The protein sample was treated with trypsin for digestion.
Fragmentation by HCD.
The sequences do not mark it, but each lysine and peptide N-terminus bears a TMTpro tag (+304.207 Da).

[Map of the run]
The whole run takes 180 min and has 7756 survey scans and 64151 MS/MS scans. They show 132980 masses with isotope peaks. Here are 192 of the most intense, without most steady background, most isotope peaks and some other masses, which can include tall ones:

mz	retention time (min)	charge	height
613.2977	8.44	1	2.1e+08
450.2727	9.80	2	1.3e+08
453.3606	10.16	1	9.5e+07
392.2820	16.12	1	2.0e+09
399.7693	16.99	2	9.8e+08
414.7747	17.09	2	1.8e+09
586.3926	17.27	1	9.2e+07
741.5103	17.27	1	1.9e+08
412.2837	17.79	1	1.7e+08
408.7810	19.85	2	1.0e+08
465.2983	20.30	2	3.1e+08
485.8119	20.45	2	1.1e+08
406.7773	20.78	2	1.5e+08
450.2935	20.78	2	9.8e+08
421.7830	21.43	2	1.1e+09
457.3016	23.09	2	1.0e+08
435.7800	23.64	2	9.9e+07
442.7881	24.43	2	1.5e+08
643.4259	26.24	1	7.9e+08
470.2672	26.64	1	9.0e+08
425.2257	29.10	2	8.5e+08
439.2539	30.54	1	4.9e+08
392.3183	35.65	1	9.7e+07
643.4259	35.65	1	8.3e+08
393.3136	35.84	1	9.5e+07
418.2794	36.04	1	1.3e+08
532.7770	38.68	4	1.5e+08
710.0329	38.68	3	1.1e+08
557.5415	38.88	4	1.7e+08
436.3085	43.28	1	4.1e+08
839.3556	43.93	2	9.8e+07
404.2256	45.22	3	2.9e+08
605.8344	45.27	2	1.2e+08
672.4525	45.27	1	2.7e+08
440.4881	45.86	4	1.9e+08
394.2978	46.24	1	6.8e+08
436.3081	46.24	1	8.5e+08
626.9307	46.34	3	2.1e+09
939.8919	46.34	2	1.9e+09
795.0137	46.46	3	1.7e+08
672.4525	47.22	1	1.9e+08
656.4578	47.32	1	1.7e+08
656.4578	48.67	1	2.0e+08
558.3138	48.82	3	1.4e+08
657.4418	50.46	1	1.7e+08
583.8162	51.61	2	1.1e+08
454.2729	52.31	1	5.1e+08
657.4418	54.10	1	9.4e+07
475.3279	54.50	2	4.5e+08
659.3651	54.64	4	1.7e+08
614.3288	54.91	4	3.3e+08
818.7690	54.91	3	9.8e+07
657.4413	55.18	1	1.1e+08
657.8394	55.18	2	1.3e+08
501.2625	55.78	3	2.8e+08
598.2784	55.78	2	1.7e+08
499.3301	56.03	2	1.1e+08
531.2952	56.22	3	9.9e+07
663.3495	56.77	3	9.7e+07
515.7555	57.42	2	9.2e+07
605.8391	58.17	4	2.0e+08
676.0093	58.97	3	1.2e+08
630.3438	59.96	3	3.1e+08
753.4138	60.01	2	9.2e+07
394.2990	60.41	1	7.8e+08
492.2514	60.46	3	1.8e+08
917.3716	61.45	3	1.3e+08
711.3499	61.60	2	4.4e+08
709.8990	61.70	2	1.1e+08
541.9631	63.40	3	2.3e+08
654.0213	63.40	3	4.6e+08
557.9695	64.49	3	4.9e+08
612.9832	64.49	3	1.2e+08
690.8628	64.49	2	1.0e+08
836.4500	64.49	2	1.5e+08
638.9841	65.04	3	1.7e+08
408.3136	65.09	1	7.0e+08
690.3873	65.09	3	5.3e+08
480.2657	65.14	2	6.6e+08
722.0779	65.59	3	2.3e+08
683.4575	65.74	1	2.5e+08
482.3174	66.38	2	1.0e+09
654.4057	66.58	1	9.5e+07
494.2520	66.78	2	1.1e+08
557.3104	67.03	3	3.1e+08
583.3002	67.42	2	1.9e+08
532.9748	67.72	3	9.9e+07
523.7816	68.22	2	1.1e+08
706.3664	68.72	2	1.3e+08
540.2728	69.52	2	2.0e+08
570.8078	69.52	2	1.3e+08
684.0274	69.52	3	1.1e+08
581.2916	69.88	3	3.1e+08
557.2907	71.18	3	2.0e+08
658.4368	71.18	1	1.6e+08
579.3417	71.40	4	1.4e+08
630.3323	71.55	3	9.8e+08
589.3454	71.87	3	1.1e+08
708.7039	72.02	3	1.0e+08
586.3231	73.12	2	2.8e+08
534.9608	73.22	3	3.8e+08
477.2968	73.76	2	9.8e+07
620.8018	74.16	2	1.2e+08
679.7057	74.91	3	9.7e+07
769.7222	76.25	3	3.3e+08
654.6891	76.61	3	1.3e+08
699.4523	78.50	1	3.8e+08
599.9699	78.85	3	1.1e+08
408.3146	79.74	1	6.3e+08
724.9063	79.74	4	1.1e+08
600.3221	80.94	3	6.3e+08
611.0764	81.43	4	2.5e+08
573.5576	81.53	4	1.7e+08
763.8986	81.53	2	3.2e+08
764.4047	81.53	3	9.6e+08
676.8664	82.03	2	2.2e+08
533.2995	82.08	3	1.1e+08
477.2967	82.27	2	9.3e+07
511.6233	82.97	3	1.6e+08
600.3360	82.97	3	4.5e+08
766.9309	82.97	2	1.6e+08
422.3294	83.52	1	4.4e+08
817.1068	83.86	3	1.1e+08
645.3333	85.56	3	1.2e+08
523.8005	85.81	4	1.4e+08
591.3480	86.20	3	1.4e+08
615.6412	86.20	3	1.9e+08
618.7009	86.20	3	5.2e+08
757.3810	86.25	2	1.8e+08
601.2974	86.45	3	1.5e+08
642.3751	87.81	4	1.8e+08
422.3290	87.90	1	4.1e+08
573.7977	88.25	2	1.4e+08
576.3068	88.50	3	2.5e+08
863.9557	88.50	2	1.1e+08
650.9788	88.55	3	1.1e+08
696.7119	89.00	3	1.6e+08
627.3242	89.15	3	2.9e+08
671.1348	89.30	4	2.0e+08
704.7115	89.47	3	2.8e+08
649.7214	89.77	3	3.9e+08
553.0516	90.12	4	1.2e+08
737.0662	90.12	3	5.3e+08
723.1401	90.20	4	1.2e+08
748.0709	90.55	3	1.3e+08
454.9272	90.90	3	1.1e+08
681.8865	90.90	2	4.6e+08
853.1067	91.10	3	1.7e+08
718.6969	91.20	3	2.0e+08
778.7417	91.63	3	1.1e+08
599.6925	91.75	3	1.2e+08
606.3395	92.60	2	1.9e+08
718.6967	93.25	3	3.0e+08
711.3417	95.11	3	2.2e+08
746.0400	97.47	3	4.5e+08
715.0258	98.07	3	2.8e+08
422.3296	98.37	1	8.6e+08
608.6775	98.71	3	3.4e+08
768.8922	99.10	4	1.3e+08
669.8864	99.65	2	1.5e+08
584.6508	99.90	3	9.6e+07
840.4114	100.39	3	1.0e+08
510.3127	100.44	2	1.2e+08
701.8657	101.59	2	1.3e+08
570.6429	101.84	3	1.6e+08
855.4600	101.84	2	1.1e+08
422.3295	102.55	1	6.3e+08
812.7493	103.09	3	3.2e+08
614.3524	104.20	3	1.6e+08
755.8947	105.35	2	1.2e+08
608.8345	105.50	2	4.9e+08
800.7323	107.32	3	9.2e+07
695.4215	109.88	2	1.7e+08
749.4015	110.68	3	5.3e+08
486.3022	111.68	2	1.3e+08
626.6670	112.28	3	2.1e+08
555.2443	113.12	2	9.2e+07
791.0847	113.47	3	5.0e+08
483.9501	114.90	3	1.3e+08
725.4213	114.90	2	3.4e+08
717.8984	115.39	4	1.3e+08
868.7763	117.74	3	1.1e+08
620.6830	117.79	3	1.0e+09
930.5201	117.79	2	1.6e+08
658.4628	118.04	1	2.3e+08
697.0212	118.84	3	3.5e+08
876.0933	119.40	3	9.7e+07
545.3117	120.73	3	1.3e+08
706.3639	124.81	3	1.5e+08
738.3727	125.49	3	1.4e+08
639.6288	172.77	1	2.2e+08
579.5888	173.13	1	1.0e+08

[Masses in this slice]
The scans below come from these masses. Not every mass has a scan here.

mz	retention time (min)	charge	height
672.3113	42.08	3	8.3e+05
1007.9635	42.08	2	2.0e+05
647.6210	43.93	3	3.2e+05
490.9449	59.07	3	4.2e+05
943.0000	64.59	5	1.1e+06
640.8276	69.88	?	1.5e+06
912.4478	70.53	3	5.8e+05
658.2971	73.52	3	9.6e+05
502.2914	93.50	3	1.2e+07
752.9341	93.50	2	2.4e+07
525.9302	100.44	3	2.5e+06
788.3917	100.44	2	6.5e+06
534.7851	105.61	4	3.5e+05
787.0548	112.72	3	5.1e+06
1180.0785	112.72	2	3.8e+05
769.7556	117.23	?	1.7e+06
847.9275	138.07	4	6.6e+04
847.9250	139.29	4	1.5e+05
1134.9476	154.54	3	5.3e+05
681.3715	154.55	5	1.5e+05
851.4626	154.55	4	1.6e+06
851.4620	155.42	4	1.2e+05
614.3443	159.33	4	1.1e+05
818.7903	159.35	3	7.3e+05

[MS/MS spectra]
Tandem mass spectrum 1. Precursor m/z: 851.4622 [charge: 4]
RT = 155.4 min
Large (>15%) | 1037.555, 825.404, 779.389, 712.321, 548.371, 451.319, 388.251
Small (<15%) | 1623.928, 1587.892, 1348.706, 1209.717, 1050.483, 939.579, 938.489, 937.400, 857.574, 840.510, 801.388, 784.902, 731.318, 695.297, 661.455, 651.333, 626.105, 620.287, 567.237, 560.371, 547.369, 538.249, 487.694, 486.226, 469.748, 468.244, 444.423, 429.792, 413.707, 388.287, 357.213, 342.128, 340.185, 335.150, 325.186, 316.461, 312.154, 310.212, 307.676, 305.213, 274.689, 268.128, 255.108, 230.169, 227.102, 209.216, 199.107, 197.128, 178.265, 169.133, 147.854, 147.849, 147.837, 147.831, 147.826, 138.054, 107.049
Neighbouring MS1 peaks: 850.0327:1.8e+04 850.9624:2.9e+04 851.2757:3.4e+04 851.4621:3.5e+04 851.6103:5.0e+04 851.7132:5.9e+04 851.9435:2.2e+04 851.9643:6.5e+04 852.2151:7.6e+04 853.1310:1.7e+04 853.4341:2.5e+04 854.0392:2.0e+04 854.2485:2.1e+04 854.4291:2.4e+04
Fragment matches: [(548.371, "y2"), (1037.555, "b6"), (451.319, "y1"), (825.404, "b4"), (712.321, "b3"), (169.133, "int(VP-CO)"), (197.128, "int(VP)"), (938.489, "b5"), (857.574, "y5"), (274.689, "y2 2+"), (312.154, "int(PVD)"), (661.455, "y3"), (939.579, "b6-H3PO4"), (468.244, "int(PELQ)"), (227.102, "int(PE)"), (486.226, "b1"), (305.213, "cleaved tag"), (340.185, "int(PEL)"), (538.249, "int(PVDPE)"), (310.212, "int(IVP)"), (199.107, "int(PE-CO)"), (342.128, "int(DPE)"), (325.186, "int(QPV)"), (840.510, "b5-H3PO4"), (1348.706, "b9"), (1587.892, "y12"), (651.333, "int(PVDPEL)")]
Interpretation: T(ph)PELIVPVDPELQPSTSTEQPVIPK
Conf.: high, 90%
Lower-ranked matches: none

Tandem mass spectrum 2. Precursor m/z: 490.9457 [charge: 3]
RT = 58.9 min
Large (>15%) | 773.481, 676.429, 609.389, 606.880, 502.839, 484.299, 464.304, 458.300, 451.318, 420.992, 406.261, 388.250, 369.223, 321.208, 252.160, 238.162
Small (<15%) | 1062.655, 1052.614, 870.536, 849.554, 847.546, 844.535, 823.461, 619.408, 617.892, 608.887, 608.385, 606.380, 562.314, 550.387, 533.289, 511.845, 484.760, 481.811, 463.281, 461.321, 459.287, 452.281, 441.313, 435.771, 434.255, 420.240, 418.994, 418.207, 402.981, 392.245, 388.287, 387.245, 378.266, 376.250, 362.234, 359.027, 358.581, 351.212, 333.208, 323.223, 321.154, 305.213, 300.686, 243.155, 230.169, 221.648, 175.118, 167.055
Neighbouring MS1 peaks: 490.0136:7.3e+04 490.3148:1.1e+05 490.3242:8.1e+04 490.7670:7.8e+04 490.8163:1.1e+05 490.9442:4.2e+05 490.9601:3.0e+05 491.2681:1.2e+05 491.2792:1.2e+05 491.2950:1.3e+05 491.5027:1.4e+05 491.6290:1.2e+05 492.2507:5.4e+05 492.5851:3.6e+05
Fragment matches: [(406.261, "b1"), (451.318, "y1"), (773.481, "y5-H3PO4"), (676.429, "y4-H3PO4"), (484.299, "y7-H3PO4 2+"), (619.408, "y3-H3PO4"), (305.213, "cleaved tag"), (435.771, "y6-H3PO4 2+"), (550.387, "y2"), (823.461, "b6-H3PO4"), (378.266, "a1"), (387.245, "y5-H3PO4 2+"), (533.289, "y7 2+"), (484.760, "y6 2+"), (870.536, "y6-H3PO4")]
Interpretation: TPPPGS(ph)VK
Conf.: very high, 98%
Lower-ranked matches: none

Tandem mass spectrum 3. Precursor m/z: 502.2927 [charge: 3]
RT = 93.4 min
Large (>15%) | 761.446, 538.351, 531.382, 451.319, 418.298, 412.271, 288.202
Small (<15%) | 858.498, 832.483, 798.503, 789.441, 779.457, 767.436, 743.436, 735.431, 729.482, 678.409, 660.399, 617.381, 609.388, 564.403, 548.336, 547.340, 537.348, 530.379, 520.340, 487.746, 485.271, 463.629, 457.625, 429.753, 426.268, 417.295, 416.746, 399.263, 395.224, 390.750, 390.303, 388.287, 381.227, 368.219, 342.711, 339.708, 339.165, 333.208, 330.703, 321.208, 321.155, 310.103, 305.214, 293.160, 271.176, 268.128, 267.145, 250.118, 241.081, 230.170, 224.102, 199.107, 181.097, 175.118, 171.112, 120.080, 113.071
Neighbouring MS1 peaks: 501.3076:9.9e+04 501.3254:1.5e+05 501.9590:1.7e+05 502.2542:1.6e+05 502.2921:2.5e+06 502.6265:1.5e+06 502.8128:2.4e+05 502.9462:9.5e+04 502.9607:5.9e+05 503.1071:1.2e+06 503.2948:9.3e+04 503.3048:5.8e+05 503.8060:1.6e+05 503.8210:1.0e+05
Fragment matches: [(531.382, "b2"), (418.298, "b1"), (538.351, "y2"), (451.319, "y1"), (339.708, "y4-H3PO4 2+"), (678.409, "y4-H3PO4"), (390.303, "a1"), (305.214, "cleaved tag"), (798.503, "b5-H3PO4"), (609.388, "y3"), (181.097, "int(PT-H2O)"), (729.482, "b4"), (487.746, "y6 2+"), (779.457, "y5-H3PO4"), (171.112, "int(PT-CO)"), (199.107, "int(PT)"), (520.340, "y2-H2O")]
Interpretation: IIPTS(ph)ASK
Conf.: very high, 98%
Lower-ranked matches: none

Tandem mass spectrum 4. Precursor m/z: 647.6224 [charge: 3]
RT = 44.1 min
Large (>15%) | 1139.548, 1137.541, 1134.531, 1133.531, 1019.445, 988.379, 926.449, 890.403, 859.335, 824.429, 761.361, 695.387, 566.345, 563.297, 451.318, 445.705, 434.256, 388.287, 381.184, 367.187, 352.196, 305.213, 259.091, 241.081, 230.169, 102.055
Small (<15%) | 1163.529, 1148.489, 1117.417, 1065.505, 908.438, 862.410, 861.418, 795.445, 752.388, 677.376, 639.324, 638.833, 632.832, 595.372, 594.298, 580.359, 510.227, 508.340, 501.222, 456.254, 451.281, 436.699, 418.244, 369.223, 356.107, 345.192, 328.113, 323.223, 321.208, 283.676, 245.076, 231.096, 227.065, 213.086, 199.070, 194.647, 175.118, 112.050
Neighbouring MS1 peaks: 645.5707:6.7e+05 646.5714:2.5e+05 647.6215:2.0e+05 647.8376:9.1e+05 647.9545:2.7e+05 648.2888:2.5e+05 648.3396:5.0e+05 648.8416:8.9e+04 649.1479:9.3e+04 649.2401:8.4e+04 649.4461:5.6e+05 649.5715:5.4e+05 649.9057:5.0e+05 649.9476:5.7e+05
Fragment matches: [(451.318, "y1"), (566.345, "y2"), (695.387, "y3"), (761.361, "b4-H3PO4"), (434.256, "b1"), (890.403, "b5-H3PO4"), (102.055, "immonium E"), (305.213, "cleaved tag"), (988.379, "b5"), (1019.445, "b6-H3PO4"), (563.297, "b2"), (824.429, "y4"), (859.335, "b4"), (677.376, "y3-H2O"), (1117.417, "b6"), (1148.489, "b7-H3PO4"), (283.676, "y2 2+")]
Interpretation: EET(ph)DEEEEDK
Conf.: very high, 99%
Lower-ranked matches: none

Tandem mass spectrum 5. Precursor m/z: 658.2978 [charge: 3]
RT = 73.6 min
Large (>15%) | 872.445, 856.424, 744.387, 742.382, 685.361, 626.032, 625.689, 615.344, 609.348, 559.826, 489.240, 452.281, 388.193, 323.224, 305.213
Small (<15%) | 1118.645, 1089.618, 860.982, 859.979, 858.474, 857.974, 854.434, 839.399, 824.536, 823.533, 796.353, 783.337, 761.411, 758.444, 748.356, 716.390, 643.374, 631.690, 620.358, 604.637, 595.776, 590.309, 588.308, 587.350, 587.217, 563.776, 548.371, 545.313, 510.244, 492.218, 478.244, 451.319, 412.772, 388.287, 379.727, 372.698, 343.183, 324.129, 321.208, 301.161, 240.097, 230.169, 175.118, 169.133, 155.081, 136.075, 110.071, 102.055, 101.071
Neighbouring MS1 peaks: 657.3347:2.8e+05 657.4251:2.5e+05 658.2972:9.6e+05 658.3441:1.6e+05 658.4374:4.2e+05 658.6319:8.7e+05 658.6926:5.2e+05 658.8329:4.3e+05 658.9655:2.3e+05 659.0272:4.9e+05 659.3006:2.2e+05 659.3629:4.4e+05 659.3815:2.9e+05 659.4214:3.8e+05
Fragment matches: [(489.240, "y5-H3PO4"), (744.387, "b3"), (615.344, "b2"), (685.361, "y7-H3PO4"), (452.281, "b1"), (872.445, "b4"), (856.424, "y9-H3PO4"), (742.382, "y8-H3PO4"), (388.193, "y4-H3PO4"), (305.213, "cleaved tag"), (175.118, "y1"), (587.217, "y5"), (783.337, "y7"), (343.183, "y7-H3PO4 2+"), (136.075, "immonium Y"), (588.308, "y6-H3PO4"), (301.161, "y3-H3PO4"), (102.055, "immonium E"), (854.434, "b4-H2O"), (716.390, "a3"), (587.350, "a2"), (101.071, "immonium Q"), (155.081, "int(GP)")]
Interpretation: FYEQM(ox)NGPVTSGS(ph)R
Conf.: high, 85%
Lower-ranked matches: FYEQM(ox)NGPVTS(ph)GSR, very low, 10%

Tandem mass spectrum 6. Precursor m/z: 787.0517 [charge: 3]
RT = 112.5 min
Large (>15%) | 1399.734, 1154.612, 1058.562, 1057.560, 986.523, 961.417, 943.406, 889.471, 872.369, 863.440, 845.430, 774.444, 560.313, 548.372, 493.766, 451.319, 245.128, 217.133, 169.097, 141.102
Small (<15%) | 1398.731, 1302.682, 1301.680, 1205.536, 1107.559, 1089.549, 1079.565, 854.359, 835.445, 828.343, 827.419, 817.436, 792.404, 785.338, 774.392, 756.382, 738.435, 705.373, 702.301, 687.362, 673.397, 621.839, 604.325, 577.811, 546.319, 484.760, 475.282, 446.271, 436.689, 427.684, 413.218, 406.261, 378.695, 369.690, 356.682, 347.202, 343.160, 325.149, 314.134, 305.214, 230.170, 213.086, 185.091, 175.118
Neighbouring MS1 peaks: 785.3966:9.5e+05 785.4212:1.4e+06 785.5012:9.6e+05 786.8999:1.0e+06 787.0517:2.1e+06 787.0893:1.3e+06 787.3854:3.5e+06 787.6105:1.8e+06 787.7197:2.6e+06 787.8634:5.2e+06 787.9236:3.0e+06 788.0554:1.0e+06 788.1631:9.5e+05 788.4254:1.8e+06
Fragment matches: [(986.523, "y9"), (1154.612, "y11"), (217.133, "int(PF-CO)"), (774.444, "y7"), (493.766, "y9 2+"), (943.406, "b6-H2O"), (863.440, "b6-H3PO4"), (245.128, "int(PF)"), (141.102, "int(AP-CO)"), (889.471, "y8"), (169.097, "int(AP)"), (560.313, "y5"), (961.417, "b6"), (1058.562, "y10 isotope"), (1057.560, "y10"), (1399.734, "y13 isotope"), (872.369, "b5-H2O"), (1398.731, "y13"), (673.397, "y6"), (314.134, "int(PDT)"), (213.086, "int(PD)"), (604.325, "b3-H3PO4"), (1107.559, "b8-H3PO4"), (484.760, "y9-H2O 2+"), (792.404, "b5-H3PO4"), (347.202, "y3"), (475.282, "b2-H3PO4"), (785.338, "b4-H2O"), (577.811, "y11 2+"), (185.091, "int(PD-CO)"), (1302.682, "y12 isotope"), (175.118, "y1"), (406.261, "b1"), (1205.536, "b8"), (305.214, "cleaved tag"), (446.271, "y4"), (1301.680, "y12"), (702.301, "b3"), (413.218, "int(APFP)"), (705.373, "b4-H3PO4")]
Interpretation: TS(ph)ETSAPFPAPDTINVATR
Conf.: high, 95%
Lower-ranked matches: none

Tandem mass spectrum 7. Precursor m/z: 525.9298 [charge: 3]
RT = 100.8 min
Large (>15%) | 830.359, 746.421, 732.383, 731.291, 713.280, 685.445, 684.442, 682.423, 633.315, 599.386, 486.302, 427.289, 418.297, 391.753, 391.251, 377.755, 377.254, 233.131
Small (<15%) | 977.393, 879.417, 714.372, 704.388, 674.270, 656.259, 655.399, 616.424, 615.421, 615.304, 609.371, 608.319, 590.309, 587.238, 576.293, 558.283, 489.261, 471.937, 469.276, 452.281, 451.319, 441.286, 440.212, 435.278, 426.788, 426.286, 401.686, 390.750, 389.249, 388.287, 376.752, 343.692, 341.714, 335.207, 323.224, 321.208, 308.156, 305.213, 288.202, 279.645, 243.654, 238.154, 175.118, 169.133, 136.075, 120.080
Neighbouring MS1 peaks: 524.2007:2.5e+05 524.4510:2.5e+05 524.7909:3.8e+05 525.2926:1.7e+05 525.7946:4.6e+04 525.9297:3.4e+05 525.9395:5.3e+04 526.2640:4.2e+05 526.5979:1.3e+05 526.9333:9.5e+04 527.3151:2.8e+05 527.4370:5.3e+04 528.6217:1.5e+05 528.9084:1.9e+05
Fragment matches: [(486.302, "y4"), (633.315, "b4-H3PO4"), (746.421, "y6"), (599.386, "y5"), (682.423, "y6-CH4SO"), (732.383, "b5-H3PO4"), (830.359, "b5"), (731.291, "b4"), (713.280, "b4-H2O"), (305.213, "cleaved tag"), (243.654, "y4 2+"), (175.118, "y1"), (879.417, "b6-H3PO4"), (576.293, "b3-H3PO4"), (489.261, "b2-H3PO4"), (469.276, "y4-NH3"), (389.249, "y3"), (674.270, "b3"), (656.259, "b3-H2O"), (977.393, "b6"), (587.238, "b2"), (288.202, "y2")]
Interpretation: S(ph)DSGVM(ox)LPTLR
Conf.: very high, 98%
Lower-ranked matches: none

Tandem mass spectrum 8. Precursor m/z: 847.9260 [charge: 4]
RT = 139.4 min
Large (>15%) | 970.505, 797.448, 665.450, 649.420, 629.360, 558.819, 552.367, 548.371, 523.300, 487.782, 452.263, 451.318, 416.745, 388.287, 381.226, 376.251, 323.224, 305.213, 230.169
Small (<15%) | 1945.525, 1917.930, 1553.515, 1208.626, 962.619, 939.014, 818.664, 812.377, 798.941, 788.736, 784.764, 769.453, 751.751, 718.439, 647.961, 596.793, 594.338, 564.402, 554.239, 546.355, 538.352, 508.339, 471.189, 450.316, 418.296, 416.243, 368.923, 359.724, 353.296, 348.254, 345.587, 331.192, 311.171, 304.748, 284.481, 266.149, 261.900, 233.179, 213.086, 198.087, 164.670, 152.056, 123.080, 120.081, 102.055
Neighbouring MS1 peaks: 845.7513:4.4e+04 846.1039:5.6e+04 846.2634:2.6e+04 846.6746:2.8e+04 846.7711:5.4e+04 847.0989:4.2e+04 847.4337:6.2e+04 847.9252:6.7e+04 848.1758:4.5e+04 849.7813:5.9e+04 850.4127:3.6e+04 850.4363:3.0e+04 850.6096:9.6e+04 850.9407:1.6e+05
Fragment matches: no ion series assigned
Interpretation: not identified

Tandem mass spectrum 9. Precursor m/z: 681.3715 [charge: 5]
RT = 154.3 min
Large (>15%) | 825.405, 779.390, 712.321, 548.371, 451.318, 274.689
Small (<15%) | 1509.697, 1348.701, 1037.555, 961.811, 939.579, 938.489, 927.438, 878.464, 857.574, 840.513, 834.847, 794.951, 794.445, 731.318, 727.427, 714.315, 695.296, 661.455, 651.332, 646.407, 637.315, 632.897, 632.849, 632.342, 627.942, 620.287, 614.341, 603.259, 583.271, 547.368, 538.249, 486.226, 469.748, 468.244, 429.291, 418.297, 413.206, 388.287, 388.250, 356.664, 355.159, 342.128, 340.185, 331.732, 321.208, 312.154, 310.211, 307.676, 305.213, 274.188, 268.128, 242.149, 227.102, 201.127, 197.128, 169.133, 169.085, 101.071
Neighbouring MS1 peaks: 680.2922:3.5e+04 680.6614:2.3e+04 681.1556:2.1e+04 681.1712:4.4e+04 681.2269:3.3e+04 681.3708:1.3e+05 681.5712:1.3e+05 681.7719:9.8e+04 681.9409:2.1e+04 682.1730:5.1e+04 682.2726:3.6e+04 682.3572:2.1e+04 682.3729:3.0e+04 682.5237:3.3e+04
Same neutral mass as scan 1, at another charge. Recurring here: that scan's b5, b6, b9, y1, y2, y2 2+, y3 and y5.
Fragment matches: [(548.371, "y2"), (274.689, "y2 2+"), (825.405, "b4"), (712.321, "b3"), (451.318, "y1"), (1037.555, "b6"), (938.489, "b5"), (857.574, "y5"), (661.455, "y3"), (312.154, "int(PVD)"), (538.249, "int(PVDPE)"), (169.133, "int(VP-CO)"), (468.244, "int(PELQ)"), (197.128, "int(VP)"), (651.332, "int(PVDPEL)"), (840.513, "b5-H3PO4"), (486.226, "b1"), (340.185, "int(PEL)"), (227.102, "int(PE)"), (305.213, "cleaved tag"), (794.951, "y12 2+ isotope"), (727.427, "b4-H3PO4"), (603.259, "int(PSTSTE)"), (342.128, "int(DPE)"), (1348.701, "b9"), (939.579, "b6-H3PO4"), (794.445, "y12 2+"), (614.341, "b3-H3PO4"), (310.211, "int(IVP)"), (101.071, "immonium Q"), (429.291, "y5 2+"), (242.149, "int(LQ)"), (355.159, "int(EQP)")]
Interpretation: T(ph)PELIVPVDPELQPSTSTEQPVIPK
Conf.: very high, 99%
Lower-ranked matches: none

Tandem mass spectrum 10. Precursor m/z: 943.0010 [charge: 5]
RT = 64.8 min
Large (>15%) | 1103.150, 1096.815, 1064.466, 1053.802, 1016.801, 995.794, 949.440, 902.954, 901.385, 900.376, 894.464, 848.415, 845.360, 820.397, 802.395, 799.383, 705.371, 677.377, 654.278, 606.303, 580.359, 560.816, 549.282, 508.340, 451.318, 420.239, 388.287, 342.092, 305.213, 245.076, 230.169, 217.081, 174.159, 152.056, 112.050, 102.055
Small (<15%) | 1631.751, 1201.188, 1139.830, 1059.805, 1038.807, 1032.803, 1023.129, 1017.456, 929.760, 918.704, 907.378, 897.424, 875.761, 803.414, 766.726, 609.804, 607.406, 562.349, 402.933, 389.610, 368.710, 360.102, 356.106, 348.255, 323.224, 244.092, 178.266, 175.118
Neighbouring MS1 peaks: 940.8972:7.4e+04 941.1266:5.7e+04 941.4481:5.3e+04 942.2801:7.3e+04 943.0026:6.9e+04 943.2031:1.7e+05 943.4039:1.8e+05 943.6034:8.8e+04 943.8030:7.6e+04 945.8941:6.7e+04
Fragment matches: [(705.371, "b4"), (820.397, "b5"), (606.303, "b3"), (451.318, "y1"), (420.239, "b1"), (305.213, "cleaved tag"), (949.440, "b6"), (1064.466, "b7"), (677.377, "a4"), (799.383, "y14 3+"), (102.055, "immonium E"), (342.092, "int(DED-H2O)"), (580.359, "y2"), (549.282, "b2"), (560.816, "y7-H3PO4 2+"), (562.349, "y2-H2O"), (360.102, "int(DED)"), (368.710, "y4-H3PO4 2+"), (929.760, "y17 3+"), (609.804, "y7 2+")]
Interpretation: DEGVDEDNEEEDEDM(ox)EDKEENEEDREVSS(ph)EK
Conf.: moderate, 65%
Lower-ranked matches: DEGVDEDNEEEDEDM(ox)EDKEENEEDREVS(ph)SEK, very low, 25%

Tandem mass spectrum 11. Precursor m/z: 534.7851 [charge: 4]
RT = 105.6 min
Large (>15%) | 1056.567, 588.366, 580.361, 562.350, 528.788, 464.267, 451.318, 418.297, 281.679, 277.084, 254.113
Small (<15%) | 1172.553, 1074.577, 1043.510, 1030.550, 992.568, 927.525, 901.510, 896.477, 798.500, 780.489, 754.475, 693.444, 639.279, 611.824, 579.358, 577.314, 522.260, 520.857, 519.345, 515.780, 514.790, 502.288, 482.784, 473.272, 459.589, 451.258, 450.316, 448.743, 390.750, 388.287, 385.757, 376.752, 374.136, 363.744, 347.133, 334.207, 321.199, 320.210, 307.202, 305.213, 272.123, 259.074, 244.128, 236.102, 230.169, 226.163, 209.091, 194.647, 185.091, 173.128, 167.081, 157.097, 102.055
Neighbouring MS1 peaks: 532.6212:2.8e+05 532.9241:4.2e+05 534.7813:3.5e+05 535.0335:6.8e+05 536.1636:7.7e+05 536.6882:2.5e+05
Fragment matches: [(580.361, "y2"), (451.318, "y1"), (281.679, "y2-H2O 2+"), (418.297, "b1"), (562.350, "y2-H2O"), (588.366, "b3-H3PO4"), (254.113, "int(PSS-H2O)"), (277.084, "int(M(ox)E)"), (1172.553, "b7"), (305.213, "cleaved tag"), (896.477, "b5"), (102.055, "immonium E"), (1074.577, "b7-H3PO4"), (226.163, "y1 2+"), (693.444, "y3"), (1043.510, "b6"), (167.081, "int(PS-H2O)"), (798.500, "b5-H3PO4"), (185.091, "int(PS)"), (482.784, "y6 2+"), (157.097, "int(PS-CO)"), (519.345, "b2"), (272.123, "int(PSS)"), (259.074, "int(M(ox)E-H2O)"), (374.136, "int(M(ox)EP)")]
Interpretation: ITS(ph)PLM(ox)EPSSIEK
Conf.: very high, 98%
Lower-ranked matches: none

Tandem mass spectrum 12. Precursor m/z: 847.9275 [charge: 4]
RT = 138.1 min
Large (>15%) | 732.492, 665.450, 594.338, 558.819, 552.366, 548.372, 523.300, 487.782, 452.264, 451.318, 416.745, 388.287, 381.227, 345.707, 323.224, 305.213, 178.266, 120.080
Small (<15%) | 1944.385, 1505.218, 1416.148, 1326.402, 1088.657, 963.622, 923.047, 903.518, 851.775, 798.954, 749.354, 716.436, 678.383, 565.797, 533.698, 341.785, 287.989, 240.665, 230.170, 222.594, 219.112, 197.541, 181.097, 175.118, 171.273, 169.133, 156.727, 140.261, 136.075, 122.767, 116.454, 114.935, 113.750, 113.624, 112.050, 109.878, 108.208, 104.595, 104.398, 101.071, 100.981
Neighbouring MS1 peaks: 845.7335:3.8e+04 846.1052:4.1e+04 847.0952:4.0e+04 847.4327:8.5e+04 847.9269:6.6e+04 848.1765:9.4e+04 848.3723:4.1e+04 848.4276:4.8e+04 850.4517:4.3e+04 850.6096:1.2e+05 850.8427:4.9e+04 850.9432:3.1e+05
Fragment matches: [(451.318, "y1"), (665.450, "y3"), (552.366, "y2"), (305.213, "cleaved tag"), (903.518, "b8"), (1088.657, "y8-H3PO4")]
Interpretation: ATAAAAAAAAAAS(ph)VASASSSSTAGS(ph)PTVLTK
Conf.: very low, 25%
Lower-ranked matches: something unlisted, moderate, 75%

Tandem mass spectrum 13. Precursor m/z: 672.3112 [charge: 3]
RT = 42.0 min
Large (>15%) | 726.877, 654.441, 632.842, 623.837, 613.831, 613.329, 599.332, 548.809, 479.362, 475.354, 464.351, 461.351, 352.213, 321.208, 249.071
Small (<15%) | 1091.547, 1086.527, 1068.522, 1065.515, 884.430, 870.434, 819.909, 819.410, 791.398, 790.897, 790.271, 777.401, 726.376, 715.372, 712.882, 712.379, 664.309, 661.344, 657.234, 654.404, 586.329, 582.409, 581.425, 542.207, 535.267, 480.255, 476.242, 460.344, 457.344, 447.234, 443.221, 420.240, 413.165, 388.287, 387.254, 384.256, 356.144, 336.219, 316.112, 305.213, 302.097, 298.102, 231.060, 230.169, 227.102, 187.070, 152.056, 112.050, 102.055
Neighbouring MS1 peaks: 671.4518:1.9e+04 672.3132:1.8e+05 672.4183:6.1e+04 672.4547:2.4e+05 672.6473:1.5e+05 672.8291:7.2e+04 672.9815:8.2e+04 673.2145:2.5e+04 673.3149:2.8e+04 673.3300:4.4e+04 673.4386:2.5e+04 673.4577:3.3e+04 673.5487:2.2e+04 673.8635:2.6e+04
Fragment matches: [(613.831, "b5 2+ isotope"), (613.329, "b5 2+"), (249.071, "y2"), (548.809, "b4 2+"), (726.877, "b7 2+ isotope"), (791.398, "b8 2+ isotope"), (726.376, "b7 2+"), (790.271, "y7"), (535.267, "b2"), (790.897, "b8 2+"), (305.213, "cleaved tag"), (102.055, "immonium E"), (231.060, "y2-H2O"), (664.309, "b3"), (420.240, "b1"), (819.410, "b9 2+")]
Interpretation: DDEKEPEEGEDD
Conf.: very high, 99%
Lower-ranked matches: none

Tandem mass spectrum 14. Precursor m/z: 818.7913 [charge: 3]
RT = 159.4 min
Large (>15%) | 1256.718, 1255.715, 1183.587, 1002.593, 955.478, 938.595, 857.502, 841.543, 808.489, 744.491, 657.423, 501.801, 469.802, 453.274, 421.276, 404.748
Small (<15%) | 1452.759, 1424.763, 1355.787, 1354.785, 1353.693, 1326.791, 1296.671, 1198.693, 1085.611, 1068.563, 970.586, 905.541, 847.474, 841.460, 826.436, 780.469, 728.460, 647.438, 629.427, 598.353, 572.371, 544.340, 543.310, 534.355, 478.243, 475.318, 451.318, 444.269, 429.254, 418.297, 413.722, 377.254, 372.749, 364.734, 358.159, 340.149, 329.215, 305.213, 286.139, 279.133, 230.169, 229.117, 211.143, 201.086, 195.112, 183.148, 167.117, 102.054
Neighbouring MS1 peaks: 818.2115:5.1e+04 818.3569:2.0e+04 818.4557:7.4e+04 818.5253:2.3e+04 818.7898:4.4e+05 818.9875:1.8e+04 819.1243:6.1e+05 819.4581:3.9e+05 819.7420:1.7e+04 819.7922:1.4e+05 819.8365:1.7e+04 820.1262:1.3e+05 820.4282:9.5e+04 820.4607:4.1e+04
Fragment matches: [(501.801, "y6 2+"), (453.274, "y5 2+"), (1002.593, "y6"), (657.423, "b4-H3PO4"), (955.478, "b6"), (938.595, "y6-CH4SO"), (421.276, "y5-CH4SO 2+"), (469.802, "y6-CH4SO 2+"), (808.489, "y4"), (857.502, "b6-H3PO4"), (744.491, "y4-CH4SO"), (1256.718, "b10-H3PO4 isotope"), (1255.715, "b10-H3PO4"), (1183.587, "b8"), (404.748, "y4 2+"), (841.543, "y5-CH4SO"), (1085.611, "b8-H3PO4"), (826.436, "b5"), (728.460, "b5-H3PO4"), (1355.787, "b11-H3PO4 isotope"), (534.355, "y2-CH4SO"), (905.541, "y5"), (451.318, "y1"), (544.340, "b3-H3PO4"), (598.353, "y2"), (418.297, "b1"), (1354.785, "b11-H3PO4"), (970.586, "b7-H3PO4"), (1353.693, "b10"), (1068.563, "b7"), (229.117, "int(ID)"), (183.148, "int(PI-CO)"), (1452.759, "b11"), (195.112, "int(PP)"), (1198.693, "b9-H3PO4"), (201.086, "int(AE)"), (372.749, "y4-CH4SO 2+"), (305.213, "cleaved tag"), (340.149, "int(EID-H2O)"), (286.139, "int(DLG)"), (211.143, "int(PI)"), (647.438, "y3-CH4SO"), (1424.763, "a11"), (475.318, "b2"), (358.159, "int(EID)"), (1296.671, "b9"), (102.054, "immonium E"), (167.117, "int(PP-CO)")]
Interpretation: LGS(ph)IAEIDLGVPPPIM(ox)K
Conf.: very high, 99%
Lower-ranked matches: none

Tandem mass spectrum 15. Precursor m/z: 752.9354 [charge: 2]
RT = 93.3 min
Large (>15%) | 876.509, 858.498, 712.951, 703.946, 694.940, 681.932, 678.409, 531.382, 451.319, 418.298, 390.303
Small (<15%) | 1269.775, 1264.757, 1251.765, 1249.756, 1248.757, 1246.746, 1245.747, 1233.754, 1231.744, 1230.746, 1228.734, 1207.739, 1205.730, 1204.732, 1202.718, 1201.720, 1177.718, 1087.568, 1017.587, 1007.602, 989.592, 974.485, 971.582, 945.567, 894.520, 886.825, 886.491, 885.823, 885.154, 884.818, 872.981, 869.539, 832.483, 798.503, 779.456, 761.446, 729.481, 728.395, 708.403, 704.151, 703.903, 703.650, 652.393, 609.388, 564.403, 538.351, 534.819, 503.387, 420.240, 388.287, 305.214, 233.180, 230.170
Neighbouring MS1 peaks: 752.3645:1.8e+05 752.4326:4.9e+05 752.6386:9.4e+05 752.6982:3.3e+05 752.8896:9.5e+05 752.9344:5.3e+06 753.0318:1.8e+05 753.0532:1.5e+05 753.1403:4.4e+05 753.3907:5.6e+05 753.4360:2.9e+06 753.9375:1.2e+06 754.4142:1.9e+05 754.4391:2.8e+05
The same neutral mass as scan 3, in a different charge state and at about the same time. The peaks in common include scan 3's b1, b2, b4, y1, y2 and y3.
Fragment matches: [(703.946, "prec-H3PO4 2+"), (531.382, "b2"), (418.298, "b1"), (876.509, "y6-H3PO4"), (678.409, "y4-H3PO4"), (451.319, "y1"), (390.303, "a1"), (305.214, "cleaved tag"), (974.485, "y6"), (989.592, "y7-H3PO4"), (609.388, "y3"), (538.351, "y2"), (503.387, "a2"), (798.503, "b5-H3PO4"), (729.481, "b4"), (779.456, "y5-H3PO4"), (869.539, "b6-H3PO4"), (1087.568, "y7")]
Interpretation: IIPTS(ph)ASK
Conf.: very high, 99%
Lower-ranked matches: none

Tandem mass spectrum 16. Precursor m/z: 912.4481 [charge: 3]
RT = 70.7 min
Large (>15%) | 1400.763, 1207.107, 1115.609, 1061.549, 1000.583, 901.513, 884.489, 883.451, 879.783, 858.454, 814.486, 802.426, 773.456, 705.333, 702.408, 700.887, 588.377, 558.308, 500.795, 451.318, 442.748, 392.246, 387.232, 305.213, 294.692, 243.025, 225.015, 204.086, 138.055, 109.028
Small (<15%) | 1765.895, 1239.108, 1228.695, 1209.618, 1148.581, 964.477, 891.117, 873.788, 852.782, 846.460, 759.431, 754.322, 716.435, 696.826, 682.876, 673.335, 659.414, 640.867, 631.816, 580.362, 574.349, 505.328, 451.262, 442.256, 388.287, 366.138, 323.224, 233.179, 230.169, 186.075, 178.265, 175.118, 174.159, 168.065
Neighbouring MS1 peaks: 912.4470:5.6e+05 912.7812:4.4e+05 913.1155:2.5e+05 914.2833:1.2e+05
Fragment matches: [(773.456, "y4"), (451.318, "y1"), (588.377, "y2"), (305.213, "cleaved tag"), (879.783, "prec-H3PO4 3+"), (884.489, "y6-NH3"), (294.692, "y2 2+"), (387.232, "y4 2+"), (901.513, "y6"), (442.748, "y6-NH3 2+"), (392.246, "b1"), (659.414, "y3"), (451.262, "y6 2+")]
Interpretation: SY(ph)PT(ph)KEGSDTAGNAHK
Conf.: very low, 35%
Lower-ranked matches: SY(ph)PTKEGS(ph)DTAGNAHK, very low, 15%; SYPT(ph)KEGS(ph)DTAGNAHK, very low, 10%; SY(ph)PTKEGSDT(ph)AGNAHK, very low, 10%; something unlisted, very low, 30%

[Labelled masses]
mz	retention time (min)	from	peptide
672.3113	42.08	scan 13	DDEKEPEEGEDD
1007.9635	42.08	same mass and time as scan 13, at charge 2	DDEKEPEEGEDD
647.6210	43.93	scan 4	EET(ph)DEEEEDK
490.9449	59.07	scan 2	TPPPGS(ph)VK
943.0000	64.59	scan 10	DEGVDEDNEEEDEDM(ox)EDKEENEEDREVSS(ph)EK (site uncertain)
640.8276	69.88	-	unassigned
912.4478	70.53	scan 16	SY(ph)PT(ph)KEGSDTAGNAHK (only a guess)
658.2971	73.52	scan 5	FYEQM(ox)NGPVTSGS(ph)R (site uncertain)
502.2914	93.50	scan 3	IIPTS(ph)ASK
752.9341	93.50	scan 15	IIPTS(ph)ASK
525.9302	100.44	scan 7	S(ph)DSGVM(ox)LPTLR
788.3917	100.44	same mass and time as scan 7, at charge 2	S(ph)DSGVM(ox)LPTLR
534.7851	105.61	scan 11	ITS(ph)PLM(ox)EPSSIEK
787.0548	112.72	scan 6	TS(ph)ETSAPFPAPDTINVATR
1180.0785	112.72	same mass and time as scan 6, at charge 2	TS(ph)ETSAPFPAPDTINVATR
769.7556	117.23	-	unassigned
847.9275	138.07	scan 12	ATAAAAAAAAAAS(ph)VASASSSSTAGS(ph)PTVLTK (only a guess)
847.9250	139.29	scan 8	unassigned
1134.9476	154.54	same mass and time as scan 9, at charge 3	T(ph)PELIVPVDPELQPSTSTEQPVIPK
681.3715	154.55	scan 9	T(ph)PELIVPVDPELQPSTSTEQPVIPK
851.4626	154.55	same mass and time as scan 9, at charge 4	T(ph)PELIVPVDPELQPSTSTEQPVIPK
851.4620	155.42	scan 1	T(ph)PELIVPVDPELQPSTSTEQPVIPK
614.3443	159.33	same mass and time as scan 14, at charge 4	LGS(ph)IAEIDLGVPPPIM(ox)K
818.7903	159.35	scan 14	LGS(ph)IAEIDLGVPPPIM(ox)K